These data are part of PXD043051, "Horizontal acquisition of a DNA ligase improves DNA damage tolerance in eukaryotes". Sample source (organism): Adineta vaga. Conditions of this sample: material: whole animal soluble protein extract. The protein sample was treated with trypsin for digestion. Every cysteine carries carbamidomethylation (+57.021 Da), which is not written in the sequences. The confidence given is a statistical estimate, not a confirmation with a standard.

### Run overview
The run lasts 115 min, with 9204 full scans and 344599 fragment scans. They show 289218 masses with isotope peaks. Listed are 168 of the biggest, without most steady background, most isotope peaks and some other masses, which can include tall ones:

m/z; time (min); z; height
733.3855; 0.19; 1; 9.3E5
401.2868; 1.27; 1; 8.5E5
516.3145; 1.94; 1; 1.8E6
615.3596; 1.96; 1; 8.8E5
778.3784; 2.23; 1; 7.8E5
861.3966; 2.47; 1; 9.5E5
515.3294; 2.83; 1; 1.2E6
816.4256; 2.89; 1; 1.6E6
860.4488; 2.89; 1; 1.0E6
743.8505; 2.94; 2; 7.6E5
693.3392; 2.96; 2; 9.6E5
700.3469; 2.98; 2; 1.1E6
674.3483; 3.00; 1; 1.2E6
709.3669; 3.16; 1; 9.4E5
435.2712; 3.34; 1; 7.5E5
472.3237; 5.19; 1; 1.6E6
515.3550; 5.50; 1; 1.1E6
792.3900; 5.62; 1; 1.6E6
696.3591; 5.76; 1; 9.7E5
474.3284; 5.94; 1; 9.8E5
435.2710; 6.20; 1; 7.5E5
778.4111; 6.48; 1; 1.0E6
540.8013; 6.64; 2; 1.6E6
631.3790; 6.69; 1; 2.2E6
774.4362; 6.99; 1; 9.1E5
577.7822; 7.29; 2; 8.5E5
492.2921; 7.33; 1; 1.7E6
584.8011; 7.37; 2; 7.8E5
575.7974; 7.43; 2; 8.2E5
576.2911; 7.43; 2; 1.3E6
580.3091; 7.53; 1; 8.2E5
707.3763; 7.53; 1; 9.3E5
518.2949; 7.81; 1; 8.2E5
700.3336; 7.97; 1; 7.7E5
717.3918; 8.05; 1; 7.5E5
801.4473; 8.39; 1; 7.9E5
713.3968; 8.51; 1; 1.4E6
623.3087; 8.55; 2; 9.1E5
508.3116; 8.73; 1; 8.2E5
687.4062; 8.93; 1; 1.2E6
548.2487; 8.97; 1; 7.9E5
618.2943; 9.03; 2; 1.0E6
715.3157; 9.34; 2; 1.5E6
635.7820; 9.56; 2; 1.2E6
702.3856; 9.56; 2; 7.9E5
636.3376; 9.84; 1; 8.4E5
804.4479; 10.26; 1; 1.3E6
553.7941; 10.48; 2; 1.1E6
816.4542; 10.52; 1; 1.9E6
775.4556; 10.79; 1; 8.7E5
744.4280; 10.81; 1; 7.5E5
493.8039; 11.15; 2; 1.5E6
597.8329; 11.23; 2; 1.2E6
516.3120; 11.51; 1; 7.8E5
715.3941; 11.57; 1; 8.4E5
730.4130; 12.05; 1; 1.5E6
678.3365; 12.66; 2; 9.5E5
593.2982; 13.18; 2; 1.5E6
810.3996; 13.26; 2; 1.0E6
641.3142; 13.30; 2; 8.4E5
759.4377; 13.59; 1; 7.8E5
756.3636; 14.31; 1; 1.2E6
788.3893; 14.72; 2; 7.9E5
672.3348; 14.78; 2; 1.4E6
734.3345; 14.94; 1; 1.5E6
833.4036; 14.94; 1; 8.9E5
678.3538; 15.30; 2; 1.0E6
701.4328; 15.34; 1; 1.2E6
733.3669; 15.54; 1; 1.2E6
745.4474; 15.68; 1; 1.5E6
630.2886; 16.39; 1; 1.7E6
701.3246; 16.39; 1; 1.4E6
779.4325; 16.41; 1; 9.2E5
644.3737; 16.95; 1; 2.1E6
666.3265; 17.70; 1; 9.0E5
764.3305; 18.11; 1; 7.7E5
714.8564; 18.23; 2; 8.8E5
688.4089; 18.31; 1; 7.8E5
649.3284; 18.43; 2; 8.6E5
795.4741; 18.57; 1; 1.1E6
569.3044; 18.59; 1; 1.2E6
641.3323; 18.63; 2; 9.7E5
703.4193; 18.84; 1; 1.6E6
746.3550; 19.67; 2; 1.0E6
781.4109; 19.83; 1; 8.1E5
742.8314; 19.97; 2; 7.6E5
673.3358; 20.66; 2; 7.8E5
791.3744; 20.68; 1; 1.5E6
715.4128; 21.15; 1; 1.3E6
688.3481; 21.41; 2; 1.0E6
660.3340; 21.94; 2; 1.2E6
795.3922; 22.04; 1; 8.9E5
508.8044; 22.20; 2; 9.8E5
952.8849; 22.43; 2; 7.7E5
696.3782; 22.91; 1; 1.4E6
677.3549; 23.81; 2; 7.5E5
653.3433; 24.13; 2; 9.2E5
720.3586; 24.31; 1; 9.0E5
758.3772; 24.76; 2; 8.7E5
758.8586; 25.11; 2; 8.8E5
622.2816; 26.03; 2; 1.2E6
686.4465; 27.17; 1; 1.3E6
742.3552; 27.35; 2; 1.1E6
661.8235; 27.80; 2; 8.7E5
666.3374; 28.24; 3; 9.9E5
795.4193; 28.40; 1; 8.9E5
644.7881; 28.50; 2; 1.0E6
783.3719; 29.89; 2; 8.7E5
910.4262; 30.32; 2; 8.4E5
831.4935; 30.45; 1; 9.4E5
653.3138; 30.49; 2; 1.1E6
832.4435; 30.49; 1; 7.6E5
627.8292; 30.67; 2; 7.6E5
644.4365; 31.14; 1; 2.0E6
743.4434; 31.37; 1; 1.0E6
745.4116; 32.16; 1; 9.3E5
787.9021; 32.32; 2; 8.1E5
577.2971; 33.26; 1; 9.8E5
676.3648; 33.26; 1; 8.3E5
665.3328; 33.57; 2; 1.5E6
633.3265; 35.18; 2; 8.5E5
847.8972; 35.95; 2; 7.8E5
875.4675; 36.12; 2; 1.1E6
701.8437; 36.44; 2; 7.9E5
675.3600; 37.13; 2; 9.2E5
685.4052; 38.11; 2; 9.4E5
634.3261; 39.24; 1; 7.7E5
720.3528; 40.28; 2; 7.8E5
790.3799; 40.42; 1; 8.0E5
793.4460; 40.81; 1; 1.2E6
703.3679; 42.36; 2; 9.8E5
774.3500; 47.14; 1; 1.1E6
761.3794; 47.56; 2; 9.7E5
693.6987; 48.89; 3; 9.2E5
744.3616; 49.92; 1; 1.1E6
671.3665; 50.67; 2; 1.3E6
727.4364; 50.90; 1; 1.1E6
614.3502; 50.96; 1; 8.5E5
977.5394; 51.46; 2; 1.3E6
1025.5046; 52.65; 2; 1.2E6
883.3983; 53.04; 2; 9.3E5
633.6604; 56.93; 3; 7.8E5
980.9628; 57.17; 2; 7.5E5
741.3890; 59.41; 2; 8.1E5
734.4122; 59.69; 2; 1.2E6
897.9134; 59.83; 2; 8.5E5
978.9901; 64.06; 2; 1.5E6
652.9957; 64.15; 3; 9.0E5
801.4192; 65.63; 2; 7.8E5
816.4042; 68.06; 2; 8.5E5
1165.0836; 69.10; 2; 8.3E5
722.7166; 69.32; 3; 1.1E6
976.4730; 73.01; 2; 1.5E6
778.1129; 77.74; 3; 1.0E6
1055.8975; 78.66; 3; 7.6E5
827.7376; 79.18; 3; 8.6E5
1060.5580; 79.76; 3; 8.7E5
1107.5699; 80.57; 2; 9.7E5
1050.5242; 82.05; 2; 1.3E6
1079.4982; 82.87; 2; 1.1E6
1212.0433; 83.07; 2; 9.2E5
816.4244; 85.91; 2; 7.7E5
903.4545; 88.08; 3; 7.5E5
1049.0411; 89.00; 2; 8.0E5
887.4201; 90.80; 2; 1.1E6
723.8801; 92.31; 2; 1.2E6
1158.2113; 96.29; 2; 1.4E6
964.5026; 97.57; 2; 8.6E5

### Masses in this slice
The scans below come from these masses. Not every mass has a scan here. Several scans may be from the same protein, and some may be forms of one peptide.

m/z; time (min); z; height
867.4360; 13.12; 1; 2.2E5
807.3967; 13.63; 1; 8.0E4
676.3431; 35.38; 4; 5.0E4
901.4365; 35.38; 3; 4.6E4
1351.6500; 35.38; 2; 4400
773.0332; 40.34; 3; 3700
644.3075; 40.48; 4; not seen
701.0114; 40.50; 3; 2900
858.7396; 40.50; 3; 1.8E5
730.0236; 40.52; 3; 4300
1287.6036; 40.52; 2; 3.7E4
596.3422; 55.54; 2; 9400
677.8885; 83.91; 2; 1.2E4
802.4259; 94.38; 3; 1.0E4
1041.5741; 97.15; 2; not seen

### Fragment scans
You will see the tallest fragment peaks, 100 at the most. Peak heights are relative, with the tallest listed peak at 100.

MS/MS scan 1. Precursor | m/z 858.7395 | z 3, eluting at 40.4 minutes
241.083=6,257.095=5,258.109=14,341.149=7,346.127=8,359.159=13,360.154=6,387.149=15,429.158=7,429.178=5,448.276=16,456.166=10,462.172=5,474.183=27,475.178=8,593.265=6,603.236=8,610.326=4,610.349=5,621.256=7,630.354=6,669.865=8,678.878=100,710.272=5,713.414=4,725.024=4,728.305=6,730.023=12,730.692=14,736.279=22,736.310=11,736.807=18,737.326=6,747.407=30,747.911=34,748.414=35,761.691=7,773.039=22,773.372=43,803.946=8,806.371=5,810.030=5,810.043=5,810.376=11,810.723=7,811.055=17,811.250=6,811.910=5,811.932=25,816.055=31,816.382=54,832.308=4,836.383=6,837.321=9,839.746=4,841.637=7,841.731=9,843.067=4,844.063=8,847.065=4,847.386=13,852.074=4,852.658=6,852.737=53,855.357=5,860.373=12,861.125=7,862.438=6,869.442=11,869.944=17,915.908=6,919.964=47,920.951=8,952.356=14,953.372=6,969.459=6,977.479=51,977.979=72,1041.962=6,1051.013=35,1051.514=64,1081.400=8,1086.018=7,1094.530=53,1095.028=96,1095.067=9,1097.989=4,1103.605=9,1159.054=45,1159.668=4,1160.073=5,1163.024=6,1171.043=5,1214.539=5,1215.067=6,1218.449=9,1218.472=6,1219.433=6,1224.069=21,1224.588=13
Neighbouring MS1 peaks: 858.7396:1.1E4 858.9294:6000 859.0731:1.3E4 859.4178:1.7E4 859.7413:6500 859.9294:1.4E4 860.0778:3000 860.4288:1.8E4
Best hit: GAEESFDTDEHPRPQSTIETLSK, 0.99
Source protein: 3-ketoacyl-CoA thiolase, mitochondrial (EDS130_LOCUS17903, A0A815ISK6, Adineta ricciae)
Fragment assignments: 258.109 = b3, 346.127 = internal-EES, 359.159 = a4, 387.149 = b4, 448.276 = y4, 456.166 = b5-H2O, 474.183 = b5, 603.236 = b6-H2O, 621.256 = b6, 630.354 = y11^2+, 669.865 = y12-H2O^2+, 678.878 = y12^2+, 736.279 = b7, 736.310 = b13^2+, 736.807 = b13^2+ isotope, 747.407 = y13^2+, 747.911 = y13^2+ isotope, 748.414 = y13^2+ 2nd isotope, 773.039 = y20^3+, 773.372 = y20^3+ isotope, 811.932 = y14^2+, 816.055 = y21^3+, 816.382 = y21^3+ isotope, 837.321 = b8, 852.737 = precursor-H2O^3+, 869.442 = y15^2+, 869.944 = y15^2+ isotope, 919.964 = y16^2+, 952.356 = b9, 977.479 = y17^2+, 977.979 = y17^2+ isotope, 1051.013 = y18^2+, 1051.514 = y18^2+ isotope, 1081.400 = b10, 1086.018 = y19-NH3^2+, 1094.530 = y19^2+, 1095.028 = y19^2+ isotope, 1103.605 = y10, 1159.054 = y20^2+, 1171.043 = b21^2+, 1214.539 = b22^2+, 1215.067 = y21-NH3^2+, 1218.449 = b11

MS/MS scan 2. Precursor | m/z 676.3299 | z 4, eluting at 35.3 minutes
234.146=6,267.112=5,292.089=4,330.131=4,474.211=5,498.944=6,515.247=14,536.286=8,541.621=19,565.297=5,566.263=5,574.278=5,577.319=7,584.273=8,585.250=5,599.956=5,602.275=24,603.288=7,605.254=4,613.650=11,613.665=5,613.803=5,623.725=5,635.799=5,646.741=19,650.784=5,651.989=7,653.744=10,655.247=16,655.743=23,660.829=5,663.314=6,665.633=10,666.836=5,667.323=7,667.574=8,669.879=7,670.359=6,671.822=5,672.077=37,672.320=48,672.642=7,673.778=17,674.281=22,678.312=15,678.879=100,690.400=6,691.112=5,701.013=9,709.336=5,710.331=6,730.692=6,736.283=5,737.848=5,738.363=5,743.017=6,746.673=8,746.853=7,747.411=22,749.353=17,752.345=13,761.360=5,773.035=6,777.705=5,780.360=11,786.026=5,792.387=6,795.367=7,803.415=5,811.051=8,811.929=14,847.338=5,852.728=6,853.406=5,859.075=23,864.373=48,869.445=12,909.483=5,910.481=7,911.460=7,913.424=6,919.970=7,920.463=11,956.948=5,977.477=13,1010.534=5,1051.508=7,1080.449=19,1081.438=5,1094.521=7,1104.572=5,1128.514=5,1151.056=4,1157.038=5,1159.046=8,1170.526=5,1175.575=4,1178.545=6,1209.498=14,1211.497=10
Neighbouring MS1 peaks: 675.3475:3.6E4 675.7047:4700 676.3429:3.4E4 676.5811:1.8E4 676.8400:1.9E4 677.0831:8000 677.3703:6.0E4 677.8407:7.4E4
Relative to scan 1, the neutral mass is about 128.09 Da heavier. Recurring here: scan 1's y13^2+, y14^2+, y15^2+, y16^2+, y17^2+, y19^2+, y20^2+ and y20^3+. Moved by the same mass: that scan's b4 to 515.247 (b5 here), b5 to 602.275 (b6 here), b6 to 749.353 (b7 here), b7 to 864.373 (b8 here), b9 to 1080.449 (b10 here).
Best hit: KGAEESFDTDEHPRPQSTIETLSK, 0.99
Source protein: 3-ketoacyl-CoA thiolase, mitochondrial (EDS130_LOCUS17903, A0A815ISK6, Adineta ricciae)
Fragment assignments: 234.146 = y2, 330.131 = internal-AEE, 474.211 = b9-H2O^2+, 515.247 = b5, 541.621 = y14^3+, 566.263 = b15^3+, 577.319 = y5, 584.273 = b6-H2O, 585.250 = b6-NH3, 602.275 = b6, 605.254 = b11^2+, 613.650 = y16^3+, 651.989 = y17^3+, 669.879 = y12-H2O^2+, 670.359 = y12-NH3^2+, 671.822 = precursor-H2O^4+, 672.077 = precursor-NH3^4+, 673.778 = b12^2+, 674.281 = b12^2+ isotope, 678.879 = y12^2+, 690.400 = y6, 701.013 = y18^3+, 709.336 = b19^3+, 747.411 = y13^2+, 749.353 = b7, 752.345 = b20^3+, 773.035 = y20^3+, 786.026 = b21^3+, 803.415 = y14-NH3^2+, 811.929 = y14^2+, 847.338 = b8-NH3, 852.728 = b23^3+, 864.373 = b8, 869.445 = y15^2+, 911.460 = y16-NH3^2+, 919.970 = y16^2+, 977.477 = y17^2+, 1080.449 = b10, 1094.521 = y19^2+, 1159.046 = y20^2+, 1178.545 = b21^2+, 1209.498 = b11

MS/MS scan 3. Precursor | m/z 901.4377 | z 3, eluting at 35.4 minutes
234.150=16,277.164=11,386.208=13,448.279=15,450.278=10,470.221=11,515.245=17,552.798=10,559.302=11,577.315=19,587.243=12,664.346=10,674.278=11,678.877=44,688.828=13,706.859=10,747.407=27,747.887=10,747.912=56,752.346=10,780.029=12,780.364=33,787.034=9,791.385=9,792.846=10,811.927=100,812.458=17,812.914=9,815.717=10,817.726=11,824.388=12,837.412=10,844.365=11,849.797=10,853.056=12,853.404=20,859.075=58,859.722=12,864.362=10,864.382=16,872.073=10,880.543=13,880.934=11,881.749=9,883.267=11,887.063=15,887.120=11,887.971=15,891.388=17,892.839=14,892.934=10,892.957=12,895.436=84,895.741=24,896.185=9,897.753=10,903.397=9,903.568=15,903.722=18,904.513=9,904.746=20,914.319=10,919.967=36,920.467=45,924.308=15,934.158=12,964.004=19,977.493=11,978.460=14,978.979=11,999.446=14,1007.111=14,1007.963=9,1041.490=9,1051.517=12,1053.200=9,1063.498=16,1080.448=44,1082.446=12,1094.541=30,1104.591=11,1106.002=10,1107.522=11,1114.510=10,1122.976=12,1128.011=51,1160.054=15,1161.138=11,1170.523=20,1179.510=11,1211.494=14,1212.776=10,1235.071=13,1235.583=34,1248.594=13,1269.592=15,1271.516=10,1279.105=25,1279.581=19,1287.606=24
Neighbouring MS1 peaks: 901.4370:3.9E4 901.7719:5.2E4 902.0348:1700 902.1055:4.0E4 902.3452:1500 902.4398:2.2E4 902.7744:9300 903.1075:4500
The same neutral mass as scan 2, in a different charge state and at about the same time. Shared peaks include scan 2's b10, y5, y12^2+, y13^2+, y14^2+, y16^2+, y17^2+ and y19^2+.
Best hit: KGAEESFDTDEHPRPQSTIETLSK, 0.90
Source protein: 3-ketoacyl-CoA thiolase, mitochondrial (EDS130_LOCUS17903, A0A815ISK6, Adineta ricciae)
Fragment assignments: 386.208 = b4, 448.279 = y4, 515.245 = b5, 559.302 = y5-H2O, 577.315 = y5, 678.877 = y12^2+, 747.407 = y13^2+, 811.927 = y14^2+, 864.382 = b8, 895.436 = precursor-H2O^3+, 919.967 = y16^2+, 920.467 = y16^2+ isotope, 977.493 = y17^2+, 1063.498 = b19^2+, 1080.448 = b10, 1094.541 = y19^2+, 1128.011 = b20^2+, 1235.071 = b22^2+, 1235.583 = b22^2+ isotope, 1269.592 = b23-H2O^2+, 1279.105 = y23-NH3^2+, 1287.606 = y23^2+

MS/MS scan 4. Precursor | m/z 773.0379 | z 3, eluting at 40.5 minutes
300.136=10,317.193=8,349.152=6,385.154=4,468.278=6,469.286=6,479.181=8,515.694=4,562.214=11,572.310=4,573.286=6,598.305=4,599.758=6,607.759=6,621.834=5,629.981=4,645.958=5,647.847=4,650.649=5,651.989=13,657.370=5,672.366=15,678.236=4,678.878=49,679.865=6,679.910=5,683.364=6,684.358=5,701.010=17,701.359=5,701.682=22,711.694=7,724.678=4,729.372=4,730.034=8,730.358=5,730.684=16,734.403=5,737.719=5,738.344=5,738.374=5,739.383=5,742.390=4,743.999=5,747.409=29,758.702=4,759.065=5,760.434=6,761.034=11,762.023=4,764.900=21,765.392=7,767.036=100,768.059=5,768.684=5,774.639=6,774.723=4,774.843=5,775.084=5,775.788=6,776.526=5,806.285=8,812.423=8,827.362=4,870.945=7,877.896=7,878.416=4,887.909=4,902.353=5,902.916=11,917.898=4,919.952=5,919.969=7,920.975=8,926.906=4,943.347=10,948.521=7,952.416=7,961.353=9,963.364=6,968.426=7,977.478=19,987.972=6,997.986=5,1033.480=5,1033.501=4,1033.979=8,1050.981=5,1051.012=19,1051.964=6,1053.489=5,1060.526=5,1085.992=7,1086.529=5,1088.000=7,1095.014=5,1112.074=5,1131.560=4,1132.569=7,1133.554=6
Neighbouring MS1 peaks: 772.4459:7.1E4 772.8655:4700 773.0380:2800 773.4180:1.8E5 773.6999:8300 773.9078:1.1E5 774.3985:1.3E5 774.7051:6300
Compared with scan 1, the neutral mass is about 257.10 Da lighter. The peaks in common include scan 1's y12^2+, y13^2+, y16^2+, y17^2+ and y18^2+. Moved by the same mass, divided by the ion's charge: that scan's b7 to 479.181 (b4 here), b11 to 961.353 (b8 here), b13^2+ to 607.759 (b10^2+ here), b22^2+ to 1085.992 (b19^2+ here).
Best hit: ESFDTDEHPRPQSTIETLSK, 0.90
Source protein: 3-ketoacyl-CoA thiolase, mitochondrial (EDS130_LOCUS17903, A0A815ISK6, Adineta ricciae)
Fragment assignments: 479.181 = b4, 562.214 = b5-H2O, 607.759 = b10^2+, 621.834 = y11-NH3^2+, 651.989 = y17^3+, 678.878 = y12^2+, 701.010 = y18^3+, 747.409 = y13^2+, 767.036 = precursor-H2O^3+, 806.285 = b7-H2O, 919.969 = y16^2+, 926.906 = b16-NH3^2+, 943.347 = b8-H2O, 961.353 = b8, 977.478 = y17^2+, 1033.480 = b18-H2O^2+, 1033.979 = b18-NH3^2+, 1051.012 = y18^2+, 1085.992 = b19^2+

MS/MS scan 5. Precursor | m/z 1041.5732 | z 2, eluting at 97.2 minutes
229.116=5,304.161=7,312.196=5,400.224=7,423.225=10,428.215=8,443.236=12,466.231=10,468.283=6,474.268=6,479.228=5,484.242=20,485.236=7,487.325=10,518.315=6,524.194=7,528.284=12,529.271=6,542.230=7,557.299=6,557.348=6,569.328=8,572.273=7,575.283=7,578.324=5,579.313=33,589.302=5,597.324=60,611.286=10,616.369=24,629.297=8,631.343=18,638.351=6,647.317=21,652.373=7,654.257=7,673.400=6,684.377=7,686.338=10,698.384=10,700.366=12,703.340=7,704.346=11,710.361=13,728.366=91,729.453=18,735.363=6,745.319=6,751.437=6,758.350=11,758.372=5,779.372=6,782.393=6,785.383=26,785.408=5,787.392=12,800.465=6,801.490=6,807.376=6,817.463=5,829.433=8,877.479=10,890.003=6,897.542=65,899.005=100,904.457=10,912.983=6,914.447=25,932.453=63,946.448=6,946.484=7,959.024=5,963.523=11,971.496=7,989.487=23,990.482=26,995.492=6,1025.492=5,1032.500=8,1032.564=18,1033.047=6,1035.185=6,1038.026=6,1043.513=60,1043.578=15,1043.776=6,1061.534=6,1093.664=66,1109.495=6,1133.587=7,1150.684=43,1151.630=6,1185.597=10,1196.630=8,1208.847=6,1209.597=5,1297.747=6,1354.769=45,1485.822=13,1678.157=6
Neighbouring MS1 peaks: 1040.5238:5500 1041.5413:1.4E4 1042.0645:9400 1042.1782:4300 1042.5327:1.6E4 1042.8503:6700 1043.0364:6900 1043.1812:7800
Best hit: GVEPTIMGFGPVPAIENLLK, 0.50; else GVEPTLMGFGPVPAIENLLK, 0.50
Leucine and isoleucine cannot be told apart here.
Source protein: 3-ketoacyl-CoA thiolase, mitochondrial (EDS130_LOCUS17903, A0A815ISK6, Adineta ricciae)
Fragment assignments, taking the likeliest candidate: 428.215 = internal-AIEN, 443.236 = internal-PTIM, 466.231 = b5-H2O, 484.242 = b5, 487.325 = y4, 569.328 = a6, 579.313 = b6-H2O, 597.324 = b6, 616.369 = y5, 638.351 = internal-PAIENL, 700.366 = a7, 710.361 = b7-H2O, 728.366 = b7, 729.453 = y6, 785.383 = b8, 890.003 = y17-H2O^2+, 897.542 = y8, 899.005 = y17^2+, 904.457 = a9, 914.447 = b9-H2O, 932.453 = b9, 963.523 = y18^2+, 989.487 = b10, 1032.564 = precursor-H2O^2+, 1033.047 = precursor-NH3^2+, 1093.664 = y10, 1150.684 = y11, 1185.597 = b12, 1297.747 = y12, 1354.769 = y13, 1485.822 = y14

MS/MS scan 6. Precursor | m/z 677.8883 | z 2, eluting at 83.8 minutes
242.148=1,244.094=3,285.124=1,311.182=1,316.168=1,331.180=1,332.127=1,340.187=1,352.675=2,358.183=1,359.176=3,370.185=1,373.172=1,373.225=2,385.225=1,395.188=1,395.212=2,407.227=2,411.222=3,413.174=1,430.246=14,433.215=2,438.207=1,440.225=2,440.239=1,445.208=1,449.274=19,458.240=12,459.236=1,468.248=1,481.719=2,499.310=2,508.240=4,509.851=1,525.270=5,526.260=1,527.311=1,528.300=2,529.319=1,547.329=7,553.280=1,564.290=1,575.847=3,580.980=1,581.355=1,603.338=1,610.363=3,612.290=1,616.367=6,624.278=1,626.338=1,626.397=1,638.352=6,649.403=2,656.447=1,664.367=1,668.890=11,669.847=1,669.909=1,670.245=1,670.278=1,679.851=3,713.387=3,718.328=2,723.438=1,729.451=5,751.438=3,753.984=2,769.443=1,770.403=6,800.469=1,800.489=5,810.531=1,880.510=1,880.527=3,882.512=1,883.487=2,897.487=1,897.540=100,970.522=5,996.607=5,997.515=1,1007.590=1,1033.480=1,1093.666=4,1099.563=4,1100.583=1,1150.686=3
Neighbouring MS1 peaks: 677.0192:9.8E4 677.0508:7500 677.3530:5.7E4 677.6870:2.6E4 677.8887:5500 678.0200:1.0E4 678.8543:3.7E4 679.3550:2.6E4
Best hit: GFGPVPAIENLLK, 0.99
Source protein: 3-ketoacyl-CoA thiolase, mitochondrial (EDS130_LOCUS17903, A0A815ISK6, Adineta ricciae)
Fragment assignments: 244.094 = internal-EN, 359.176 = b4, 411.222 = internal-PAIE, 430.246 = a5, 440.225 = b5-H2O, 449.274 = y8^2+, 458.240 = b5, 525.270 = internal-PAIEN, 547.329 = y10^2+, 575.847 = y11^2+, 616.367 = y5, 626.338 = b7, 638.352 = internal-PAIENL, 668.890 = precursor-H2O^2+, 729.451 = y6, 800.489 = y7, 880.510 = y8-NH3, 897.540 = y8, 996.607 = y9, 1093.666 = y10, 1150.686 = y11

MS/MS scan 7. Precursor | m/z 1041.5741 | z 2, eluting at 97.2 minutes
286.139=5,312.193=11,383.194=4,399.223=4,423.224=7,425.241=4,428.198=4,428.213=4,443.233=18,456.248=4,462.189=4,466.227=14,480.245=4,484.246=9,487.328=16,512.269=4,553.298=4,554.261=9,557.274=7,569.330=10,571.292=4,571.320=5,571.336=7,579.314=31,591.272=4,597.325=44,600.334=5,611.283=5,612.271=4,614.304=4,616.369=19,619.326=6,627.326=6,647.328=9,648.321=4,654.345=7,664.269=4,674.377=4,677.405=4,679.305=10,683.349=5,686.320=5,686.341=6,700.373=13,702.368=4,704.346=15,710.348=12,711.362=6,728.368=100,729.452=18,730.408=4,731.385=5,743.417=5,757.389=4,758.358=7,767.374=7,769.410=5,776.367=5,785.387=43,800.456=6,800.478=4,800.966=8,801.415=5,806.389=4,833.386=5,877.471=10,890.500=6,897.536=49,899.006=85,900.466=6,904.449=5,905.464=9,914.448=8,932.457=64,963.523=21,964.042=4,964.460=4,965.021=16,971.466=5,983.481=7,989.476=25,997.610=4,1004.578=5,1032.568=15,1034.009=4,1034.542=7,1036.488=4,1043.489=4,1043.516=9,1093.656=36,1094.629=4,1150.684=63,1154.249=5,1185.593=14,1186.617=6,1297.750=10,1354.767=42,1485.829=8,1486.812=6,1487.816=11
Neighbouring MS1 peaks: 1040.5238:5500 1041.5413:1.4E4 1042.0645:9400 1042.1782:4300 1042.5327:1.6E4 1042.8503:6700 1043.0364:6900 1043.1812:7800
Best hit: GVEPTIMGFGPVPAIENLLK, 0.50; else GVEPTLMGFGPVPAIENLLK, 0.50
Leucine and isoleucine cannot be told apart here.
Source protein: 3-ketoacyl-CoA thiolase, mitochondrial (EDS130_LOCUS17903, A0A815ISK6, Adineta ricciae)
Fragment assignments, taking the likeliest candidate: 286.139 = b3, 312.193 = internal-PTI, 383.194 = b4, 428.213 = internal-AIEN, 443.233 = internal-PTIM, 456.248 = a5, 466.227 = b5-H2O, 484.246 = b5, 487.328 = y4, 569.330 = a6, 579.314 = b6-H2O, 597.325 = b6, 616.369 = y5, 647.328 = internal-PTIMGF, 700.373 = a7, 710.348 = b7-H2O, 728.368 = b7, 729.452 = y6, 743.417 = y14^2+, 757.389 = a8, 767.374 = b8-H2O, 785.387 = b8, 800.478 = y7, 890.500 = y17-NH3^2+, 897.536 = y8, 899.006 = y17^2+, 914.448 = b9-H2O, 932.457 = b9, 963.523 = y18^2+, 971.466 = b10-H2O, 989.476 = b10, 1032.568 = precursor-H2O^2+, 1093.656 = y10, 1150.684 = y11, 1185.593 = b12, 1297.750 = y12, 1354.767 = y13, 1485.829 = y14

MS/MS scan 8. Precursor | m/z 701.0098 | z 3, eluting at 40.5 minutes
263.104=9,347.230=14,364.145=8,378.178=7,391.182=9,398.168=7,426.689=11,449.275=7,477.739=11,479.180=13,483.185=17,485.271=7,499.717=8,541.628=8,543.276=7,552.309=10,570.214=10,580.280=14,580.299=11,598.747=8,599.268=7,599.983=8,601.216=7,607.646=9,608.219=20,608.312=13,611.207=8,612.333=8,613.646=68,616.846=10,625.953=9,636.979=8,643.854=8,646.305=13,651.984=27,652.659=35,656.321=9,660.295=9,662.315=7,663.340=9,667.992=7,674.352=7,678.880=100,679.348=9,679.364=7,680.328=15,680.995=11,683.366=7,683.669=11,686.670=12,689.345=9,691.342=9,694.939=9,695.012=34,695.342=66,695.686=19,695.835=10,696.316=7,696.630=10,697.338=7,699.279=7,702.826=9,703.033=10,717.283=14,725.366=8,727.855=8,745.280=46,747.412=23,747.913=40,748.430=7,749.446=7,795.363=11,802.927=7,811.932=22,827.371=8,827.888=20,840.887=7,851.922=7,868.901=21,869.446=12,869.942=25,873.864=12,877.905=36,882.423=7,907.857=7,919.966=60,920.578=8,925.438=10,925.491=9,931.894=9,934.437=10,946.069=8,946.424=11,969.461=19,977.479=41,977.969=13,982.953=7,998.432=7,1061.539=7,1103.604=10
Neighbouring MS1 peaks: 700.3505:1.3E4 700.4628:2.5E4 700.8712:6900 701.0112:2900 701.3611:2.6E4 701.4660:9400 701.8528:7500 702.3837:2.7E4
Compared with scan 4, the neutral mass is about 216.08 Da lighter. Shared peaks include that scan's y12^2+, y13^2+, y16^2+ and y17^2+. Moved by the same mass, divided by the ion's charge: scan 4's b4 to 263.104 (b2 here), b8 to 745.280 (b6 here), b10^2+ to 499.717 (b8^2+ here), b19^2+ to 977.969 (b17^2+ here).
Best hit: FDTDEHPRPQSTIETLSK, 0.99
Source protein: 3-ketoacyl-CoA thiolase, mitochondrial (EDS130_LOCUS17903, A0A815ISK6, Adineta ricciae)
Fragment assignments: 263.104 = b2, 347.230 = y3, 364.145 = b3, 479.180 = b4, 483.185 = internal-TDEH, 499.717 = b8^2+, 552.309 = y10^2+, 608.219 = b5, 613.646 = y16^3+, 678.880 = y12^2+, 695.012 = precursor-H2O^3+, 695.342 = precursor-NH3^3+, 717.283 = a6, 745.280 = b6, 747.412 = y13^2+, 747.913 = y13^2+ isotope, 802.927 = y14-H2O^2+, 811.932 = y14^2+, 827.371 = b14^2+, 868.901 = b15-H2O^2+, 869.446 = y15^2+, 877.905 = b15^2+, 919.966 = y16^2+, 925.438 = b16-H2O^2+, 934.437 = b16^2+, 969.461 = b17-NH3^2+, 977.479 = y17^2+, 977.969 = b17^2+, 998.432 = b8, 1103.604 = y10

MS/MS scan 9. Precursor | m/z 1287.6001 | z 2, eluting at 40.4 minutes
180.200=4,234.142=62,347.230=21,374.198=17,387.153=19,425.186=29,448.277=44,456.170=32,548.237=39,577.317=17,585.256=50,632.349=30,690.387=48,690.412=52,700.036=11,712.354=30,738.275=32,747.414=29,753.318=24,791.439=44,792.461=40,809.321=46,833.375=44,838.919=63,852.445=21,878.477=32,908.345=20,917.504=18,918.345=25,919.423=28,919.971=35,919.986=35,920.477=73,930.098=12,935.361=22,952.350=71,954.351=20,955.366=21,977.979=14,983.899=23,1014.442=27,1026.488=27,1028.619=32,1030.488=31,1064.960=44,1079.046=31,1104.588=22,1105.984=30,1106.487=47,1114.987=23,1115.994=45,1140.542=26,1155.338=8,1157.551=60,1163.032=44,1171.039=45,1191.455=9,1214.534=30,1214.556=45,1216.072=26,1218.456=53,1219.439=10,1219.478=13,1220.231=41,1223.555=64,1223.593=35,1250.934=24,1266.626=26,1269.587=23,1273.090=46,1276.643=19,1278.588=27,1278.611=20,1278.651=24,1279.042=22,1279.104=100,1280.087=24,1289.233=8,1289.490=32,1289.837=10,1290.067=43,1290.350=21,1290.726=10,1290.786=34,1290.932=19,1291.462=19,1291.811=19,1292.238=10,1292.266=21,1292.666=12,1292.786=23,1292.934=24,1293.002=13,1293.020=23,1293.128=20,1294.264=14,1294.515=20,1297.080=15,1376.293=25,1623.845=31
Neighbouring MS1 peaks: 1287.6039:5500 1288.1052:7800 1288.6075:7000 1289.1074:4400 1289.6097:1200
The same neutral mass as scan 1, in a different charge state and at about the same time. The peaks in common include that scan's b4, b9, b11, b21^2+, b22^2+, y4, y13^2+ and y16^2+.
Best hit: GAEESFDTDEHPRPQSTIETLSK, 0.99
Source protein: 3-ketoacyl-CoA thiolase, mitochondrial (EDS130_LOCUS17903, A0A815ISK6, Adineta ricciae)
Fragment assignments: 234.142 = y2, 347.230 = y3, 387.153 = b4, 448.277 = y4, 456.170 = b5-H2O, 577.317 = y5, 690.412 = y6, 747.414 = y13^2+, 791.439 = y7, 878.477 = y8, 919.971 = y16^2+, 920.477 = y16^2+ isotope, 952.350 = b9, 1105.984 = b20-NH3^2+, 1106.487 = b20-NH3^2+ isotope, 1171.039 = b21^2+, 1214.556 = b22^2+, 1218.456 = b11, 1223.555 = y21^2+, 1278.588 = precursor-H2O^2+, 1279.104 = precursor-NH3^2+

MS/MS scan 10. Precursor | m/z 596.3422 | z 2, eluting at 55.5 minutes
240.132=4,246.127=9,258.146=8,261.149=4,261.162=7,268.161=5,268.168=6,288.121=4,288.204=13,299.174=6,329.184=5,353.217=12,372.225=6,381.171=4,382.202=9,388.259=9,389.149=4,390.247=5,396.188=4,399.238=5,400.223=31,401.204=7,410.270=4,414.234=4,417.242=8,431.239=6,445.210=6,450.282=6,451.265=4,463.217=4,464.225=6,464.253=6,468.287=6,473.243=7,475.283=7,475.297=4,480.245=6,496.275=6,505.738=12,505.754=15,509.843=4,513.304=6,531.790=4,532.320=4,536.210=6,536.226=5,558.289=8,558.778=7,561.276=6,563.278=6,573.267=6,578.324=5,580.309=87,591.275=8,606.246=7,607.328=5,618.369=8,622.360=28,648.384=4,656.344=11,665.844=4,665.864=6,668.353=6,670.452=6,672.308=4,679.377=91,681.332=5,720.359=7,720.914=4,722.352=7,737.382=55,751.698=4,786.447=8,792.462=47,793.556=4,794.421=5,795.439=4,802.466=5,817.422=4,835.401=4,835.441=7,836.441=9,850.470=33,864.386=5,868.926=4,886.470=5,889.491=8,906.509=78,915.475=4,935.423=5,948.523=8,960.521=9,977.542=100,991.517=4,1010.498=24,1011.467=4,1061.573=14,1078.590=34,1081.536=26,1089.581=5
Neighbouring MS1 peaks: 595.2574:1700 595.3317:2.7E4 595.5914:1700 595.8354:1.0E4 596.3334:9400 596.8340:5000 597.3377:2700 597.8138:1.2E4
Best hit: ITANLVYELR, 0.99
Source protein: 3-ketoacyl-CoA thiolase, mitochondrial (EDS130_LOCUS17903, A0A815ISK6, Adineta ricciae)
Fragment assignments: 268.168 = b3-H2O, 288.204 = y2, 299.174 = internal-ANL, 372.225 = a4, 399.238 = y3-H2O, 400.223 = b4, 417.242 = y3, 496.275 = b5-NH3, 513.304 = b5, 563.278 = y4-NH3, 580.309 = y4, 679.377 = y5, 792.462 = y6, 886.470 = b8-H2O, 906.509 = y7, 960.521 = y8-NH3, 977.542 = y8, 1061.573 = y9-NH3, 1078.590 = y9

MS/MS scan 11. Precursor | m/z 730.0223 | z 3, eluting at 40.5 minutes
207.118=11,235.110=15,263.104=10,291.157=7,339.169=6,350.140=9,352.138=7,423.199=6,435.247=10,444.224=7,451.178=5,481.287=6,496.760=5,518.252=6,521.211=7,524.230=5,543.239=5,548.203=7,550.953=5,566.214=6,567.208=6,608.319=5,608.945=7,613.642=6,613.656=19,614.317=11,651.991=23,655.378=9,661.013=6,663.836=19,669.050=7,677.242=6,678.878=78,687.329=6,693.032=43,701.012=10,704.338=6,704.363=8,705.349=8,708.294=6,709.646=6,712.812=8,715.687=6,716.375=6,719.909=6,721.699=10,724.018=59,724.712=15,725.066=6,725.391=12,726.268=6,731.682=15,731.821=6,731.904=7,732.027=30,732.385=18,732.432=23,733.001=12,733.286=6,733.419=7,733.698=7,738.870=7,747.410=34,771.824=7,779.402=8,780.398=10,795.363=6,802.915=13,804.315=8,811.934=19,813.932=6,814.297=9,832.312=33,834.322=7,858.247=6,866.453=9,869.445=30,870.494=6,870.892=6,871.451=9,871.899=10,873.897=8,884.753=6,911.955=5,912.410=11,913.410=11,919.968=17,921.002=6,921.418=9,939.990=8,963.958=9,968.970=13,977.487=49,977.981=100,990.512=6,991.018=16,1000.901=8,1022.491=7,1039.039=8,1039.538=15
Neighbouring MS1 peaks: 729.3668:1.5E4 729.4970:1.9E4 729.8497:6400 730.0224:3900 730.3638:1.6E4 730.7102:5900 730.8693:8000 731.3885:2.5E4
Relative to scan 8, this peptide measures about 87.04 Da heavier. The two peak together, so the shorter may have broken off the longer in the ion source. Shared peaks include that scan's y12^2+, y13^2+, y14^2+, y15^2+, y16^2+ and y17^2+. Moved by the same mass, divided by the ion's charge: that scan's b2 to 350.140 (b3 here), b3 to 451.178 (b4 here), b4 to 566.214 (b5 here), b6 to 832.312 (b7 here), b8^2+ to 543.239 (b9^2+ here).
Best hit: SFDTDEHPRPQSTIETLSK, 0.99
Source protein: 3-ketoacyl-CoA thiolase, mitochondrial (EDS130_LOCUS17903, A0A815ISK6, Adineta ricciae)
Fragment assignments: 235.110 = b2, 350.140 = b3, 451.178 = b4, 543.239 = b9^2+, 548.203 = b5-H2O, 566.214 = b5, 651.991 = y17^3+, 677.242 = b6-H2O, 678.878 = y12^2+, 701.012 = y18^3+, 724.018 = precursor-H2O^3+, 747.410 = y13^2+, 802.915 = y14-H2O^2+, 804.315 = a7, 811.934 = y14^2+, 814.297 = b7-H2O, 832.312 = b7, 869.445 = y15^2+, 870.892 = b15^2+, 912.410 = b16-H2O^2+, 919.968 = y16^2+, 921.418 = b16^2+, 968.970 = b17-H2O^2+, 977.487 = y17^2+, 977.981 = y17^2+ isotope

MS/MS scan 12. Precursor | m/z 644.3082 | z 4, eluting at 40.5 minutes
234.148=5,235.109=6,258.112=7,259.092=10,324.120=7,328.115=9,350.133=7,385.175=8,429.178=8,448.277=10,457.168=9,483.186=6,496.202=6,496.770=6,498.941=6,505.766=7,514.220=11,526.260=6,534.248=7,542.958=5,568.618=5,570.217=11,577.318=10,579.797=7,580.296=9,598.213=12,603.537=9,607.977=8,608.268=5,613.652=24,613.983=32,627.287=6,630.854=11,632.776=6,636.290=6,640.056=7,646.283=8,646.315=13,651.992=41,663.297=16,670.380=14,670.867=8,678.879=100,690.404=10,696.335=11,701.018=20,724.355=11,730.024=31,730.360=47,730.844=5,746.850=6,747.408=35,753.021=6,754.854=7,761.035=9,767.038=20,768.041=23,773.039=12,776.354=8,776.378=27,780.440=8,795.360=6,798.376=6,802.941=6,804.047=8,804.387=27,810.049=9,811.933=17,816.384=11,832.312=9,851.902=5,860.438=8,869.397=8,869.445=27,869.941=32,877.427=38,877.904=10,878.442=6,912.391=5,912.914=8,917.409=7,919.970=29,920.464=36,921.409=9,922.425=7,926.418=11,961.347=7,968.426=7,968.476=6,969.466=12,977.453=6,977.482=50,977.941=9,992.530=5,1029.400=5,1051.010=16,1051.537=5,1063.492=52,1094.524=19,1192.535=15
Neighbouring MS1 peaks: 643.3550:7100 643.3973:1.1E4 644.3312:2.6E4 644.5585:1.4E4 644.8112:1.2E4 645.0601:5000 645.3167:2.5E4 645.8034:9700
The same neutral mass as scan 1, at another charge and at about the same time. The peaks in common include scan 1's y13^2+, y14^2+, y15^2+, y16^2+, y17^2+, y18^2+, y19^2+ and y20^3+.
Best hit: GAEESFDTDEHPRPQSTIETLSK, 0.99
Source protein: 3-ketoacyl-CoA thiolase, mitochondrial (EDS130_LOCUS17903, A0A815ISK6, Adineta ricciae)
Fragment assignments: 234.148 = y2, 258.112 = b3, 350.133 = internal-SFD, 448.277 = y4, 483.186 = internal-TDEH, 577.318 = y5, 613.652 = y16^3+, 613.983 = y16^3+ isotope, 640.056 = precursor-NH3^4+, 651.992 = y17^3+, 678.879 = y12^2+, 690.404 = y6, 701.018 = y18^3+, 730.024 = y19^3+, 730.360 = y19^3+ isotope, 747.408 = y13^2+, 773.039 = y20^3+, 811.933 = y14^2+, 860.438 = y15-H2O^2+, 869.445 = y15^2+, 869.941 = y15^2+ isotope, 919.970 = y16^2+, 920.464 = y16^2+ isotope, 968.476 = y17-H2O^2+, 977.482 = y17^2+, 1051.010 = y18^2+, 1094.524 = y19^2+

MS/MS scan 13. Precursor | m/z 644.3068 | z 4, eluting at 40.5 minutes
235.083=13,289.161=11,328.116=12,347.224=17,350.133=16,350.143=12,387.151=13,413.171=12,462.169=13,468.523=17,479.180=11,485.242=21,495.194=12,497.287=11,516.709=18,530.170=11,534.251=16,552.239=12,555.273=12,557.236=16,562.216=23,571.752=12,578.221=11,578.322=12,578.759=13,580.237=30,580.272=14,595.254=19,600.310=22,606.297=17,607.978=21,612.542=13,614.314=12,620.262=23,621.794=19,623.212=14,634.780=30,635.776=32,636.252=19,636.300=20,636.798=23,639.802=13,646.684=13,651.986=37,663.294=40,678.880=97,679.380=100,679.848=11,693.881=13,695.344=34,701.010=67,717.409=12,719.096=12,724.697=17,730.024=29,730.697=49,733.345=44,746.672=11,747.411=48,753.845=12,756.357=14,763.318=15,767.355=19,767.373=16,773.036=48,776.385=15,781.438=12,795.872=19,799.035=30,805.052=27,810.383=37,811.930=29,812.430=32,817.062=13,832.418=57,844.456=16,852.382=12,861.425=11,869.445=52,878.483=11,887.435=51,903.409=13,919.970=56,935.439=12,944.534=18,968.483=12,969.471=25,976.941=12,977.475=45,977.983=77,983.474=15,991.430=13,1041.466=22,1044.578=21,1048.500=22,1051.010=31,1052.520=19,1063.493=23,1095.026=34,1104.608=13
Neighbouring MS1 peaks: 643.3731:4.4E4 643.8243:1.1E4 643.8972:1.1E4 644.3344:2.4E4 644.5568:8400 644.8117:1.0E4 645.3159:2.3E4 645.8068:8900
The same neutral mass as scan 1, at another charge and at about the same time. Recurring here: scan 1's y12^2+, y13^2+, y14^2+, y15^2+, y16^2+, y17^2+, y18^2+ and y20^3+.
Best hit: GAEESFDTDEHPRPQSTIETLSK, 0.99
Source protein: 3-ketoacyl-CoA thiolase, mitochondrial (EDS130_LOCUS17903, A0A815ISK6, Adineta ricciae)
Fragment assignments: 289.161 = y5^2+, 347.224 = y3, 350.133 = internal-SFD, 387.151 = b4, 479.180 = internal-ESFD, 595.254 = b16^3+, 639.802 = precursor-H2O^4+, 651.986 = y17^3+, 678.880 = y12^2+, 679.380 = y12^2+ isotope, 701.010 = y18^3+, 730.024 = y19^3+, 747.411 = y13^2+, 773.036 = y20^3+, 811.930 = y14^2+, 812.430 = y14^2+ isotope, 869.445 = y15^2+, 878.483 = y8, 919.970 = y16^2+, 968.483 = y17-H2O^2+, 977.475 = y17^2+, 977.983 = y17^2+ isotope, 1051.010 = y18^2+

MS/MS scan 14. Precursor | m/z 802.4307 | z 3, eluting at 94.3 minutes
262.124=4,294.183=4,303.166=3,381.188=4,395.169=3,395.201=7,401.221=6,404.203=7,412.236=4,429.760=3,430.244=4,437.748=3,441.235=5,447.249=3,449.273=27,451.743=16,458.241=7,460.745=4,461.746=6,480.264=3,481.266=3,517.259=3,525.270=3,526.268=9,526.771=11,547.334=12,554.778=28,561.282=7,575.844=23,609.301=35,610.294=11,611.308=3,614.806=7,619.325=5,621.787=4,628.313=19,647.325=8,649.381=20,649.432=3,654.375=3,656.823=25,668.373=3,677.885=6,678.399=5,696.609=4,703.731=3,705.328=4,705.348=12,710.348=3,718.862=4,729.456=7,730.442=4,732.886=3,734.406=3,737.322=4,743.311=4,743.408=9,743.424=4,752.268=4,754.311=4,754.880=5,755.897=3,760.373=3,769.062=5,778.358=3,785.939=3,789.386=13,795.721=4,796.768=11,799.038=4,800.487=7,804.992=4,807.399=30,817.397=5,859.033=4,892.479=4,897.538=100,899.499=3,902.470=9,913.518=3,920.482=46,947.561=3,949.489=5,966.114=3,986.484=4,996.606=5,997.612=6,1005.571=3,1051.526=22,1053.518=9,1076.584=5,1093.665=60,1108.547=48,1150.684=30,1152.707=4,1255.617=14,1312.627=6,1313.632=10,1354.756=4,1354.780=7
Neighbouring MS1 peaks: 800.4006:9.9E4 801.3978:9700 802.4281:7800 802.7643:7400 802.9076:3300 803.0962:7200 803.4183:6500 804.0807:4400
Best hit: HVSGVEPTIMGFGPVPAIENLLK, 0.50; else HVSGVEPTLMGFGPVPAIENLLK, 0.50
Leucine and isoleucine cannot be told apart here.
Source protein: 3-ketoacyl-CoA thiolase, mitochondrial (EDS130_LOCUS17903, A0A815ISK6, Adineta ricciae)
Fragment assignments, taking the likeliest candidate: 294.183 = internal-PVP, 381.188 = b4, 395.201 = b8-H2O^2+, 401.221 = internal-FGPV, 404.203 = b8^2+, 441.235 = internal-EPTI, 449.273 = y8^2+, 451.743 = b9-H2O^2+, 460.745 = b9^2+, 480.264 = b5, 517.259 = b10-H2O^2+, 525.270 = internal-PAIEN, 526.268 = b10^2+, 526.771 = b10^2+ isotope, 547.334 = y10^2+, 554.778 = b11^2+, 575.844 = y11^2+, 609.301 = b6, 628.313 = b12^2+, 647.325 = internal-PTIMGF, 649.381 = y12^2+, 656.823 = b13^2+, 677.885 = y13^2+, 705.348 = b14^2+, 729.456 = y6, 734.406 = y14-H2O^2+, 743.408 = y14^2+, 754.880 = b15^2+, 789.386 = b8-H2O, 796.768 = precursor-NH3^3+, 800.487 = y7, 807.399 = b8, 897.538 = y8, 902.470 = b9-H2O, 920.482 = b9, 996.606 = y9, 997.612 = y9 isotope, 1051.526 = b10, 1076.584 = y21-NH3^2+, 1093.665 = y10, 1108.547 = b11, 1150.684 = y11, 1255.617 = b12, 1312.627 = b13, 1354.780 = y13

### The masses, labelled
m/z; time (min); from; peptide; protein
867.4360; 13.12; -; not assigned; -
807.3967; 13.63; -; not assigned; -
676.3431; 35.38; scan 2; KGAEESFDTDEHPRPQSTIETLSK; 3-ketoacyl-CoA thiolase, mitochondrial (A0A815ISK6)
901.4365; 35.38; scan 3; KGAEESFDTDEHPRPQSTIETLSK; 3-ketoacyl-CoA thiolase, mitochondrial (A0A815ISK6)
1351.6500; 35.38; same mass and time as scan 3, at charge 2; KGAEESFDTDEHPRPQSTIETLSK; 3-ketoacyl-CoA thiolase, mitochondrial (A0A815ISK6)
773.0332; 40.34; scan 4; ESFDTDEHPRPQSTIETLSK; 3-ketoacyl-CoA thiolase, mitochondrial (A0A815ISK6)
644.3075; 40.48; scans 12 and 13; GAEESFDTDEHPRPQSTIETLSK; 3-ketoacyl-CoA thiolase, mitochondrial (A0A815ISK6)
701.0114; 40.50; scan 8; FDTDEHPRPQSTIETLSK; 3-ketoacyl-CoA thiolase, mitochondrial (A0A815ISK6)
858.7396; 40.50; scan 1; GAEESFDTDEHPRPQSTIETLSK; 3-ketoacyl-CoA thiolase, mitochondrial (A0A815ISK6)
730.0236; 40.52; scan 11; SFDTDEHPRPQSTIETLSK; 3-ketoacyl-CoA thiolase, mitochondrial (A0A815ISK6)
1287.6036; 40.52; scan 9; GAEESFDTDEHPRPQSTIETLSK; 3-ketoacyl-CoA thiolase, mitochondrial (A0A815ISK6)
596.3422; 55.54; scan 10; ITANLVYELR; 3-ketoacyl-CoA thiolase, mitochondrial (A0A815ISK6)
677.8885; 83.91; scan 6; GFGPVPAIENLLK; 3-ketoacyl-CoA thiolase, mitochondrial (A0A815ISK6)
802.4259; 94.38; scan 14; HVSGVEPTIMGFGPVPAIENLLK (I or L uncertain); 3-ketoacyl-CoA thiolase, mitochondrial (A0A815ISK6)
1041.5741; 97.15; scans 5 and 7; GVEPTIMGFGPVPAIENLLK (I or L uncertain); 3-ketoacyl-CoA thiolase, mitochondrial (A0A815ISK6)

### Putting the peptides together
- Scans 1, 2, 3, 4, 5, 6, 7, 8, 9, 10, 11, 12, 13 and 14: 9 peptides of 3-ketoacyl-CoA thiolase, mitochondrial (EDS130_LOCUS17903, A0A815ISK6, Adineta ricciae). These scans cover residues 212-235, 285-307 and 363-372 of its 398 residues.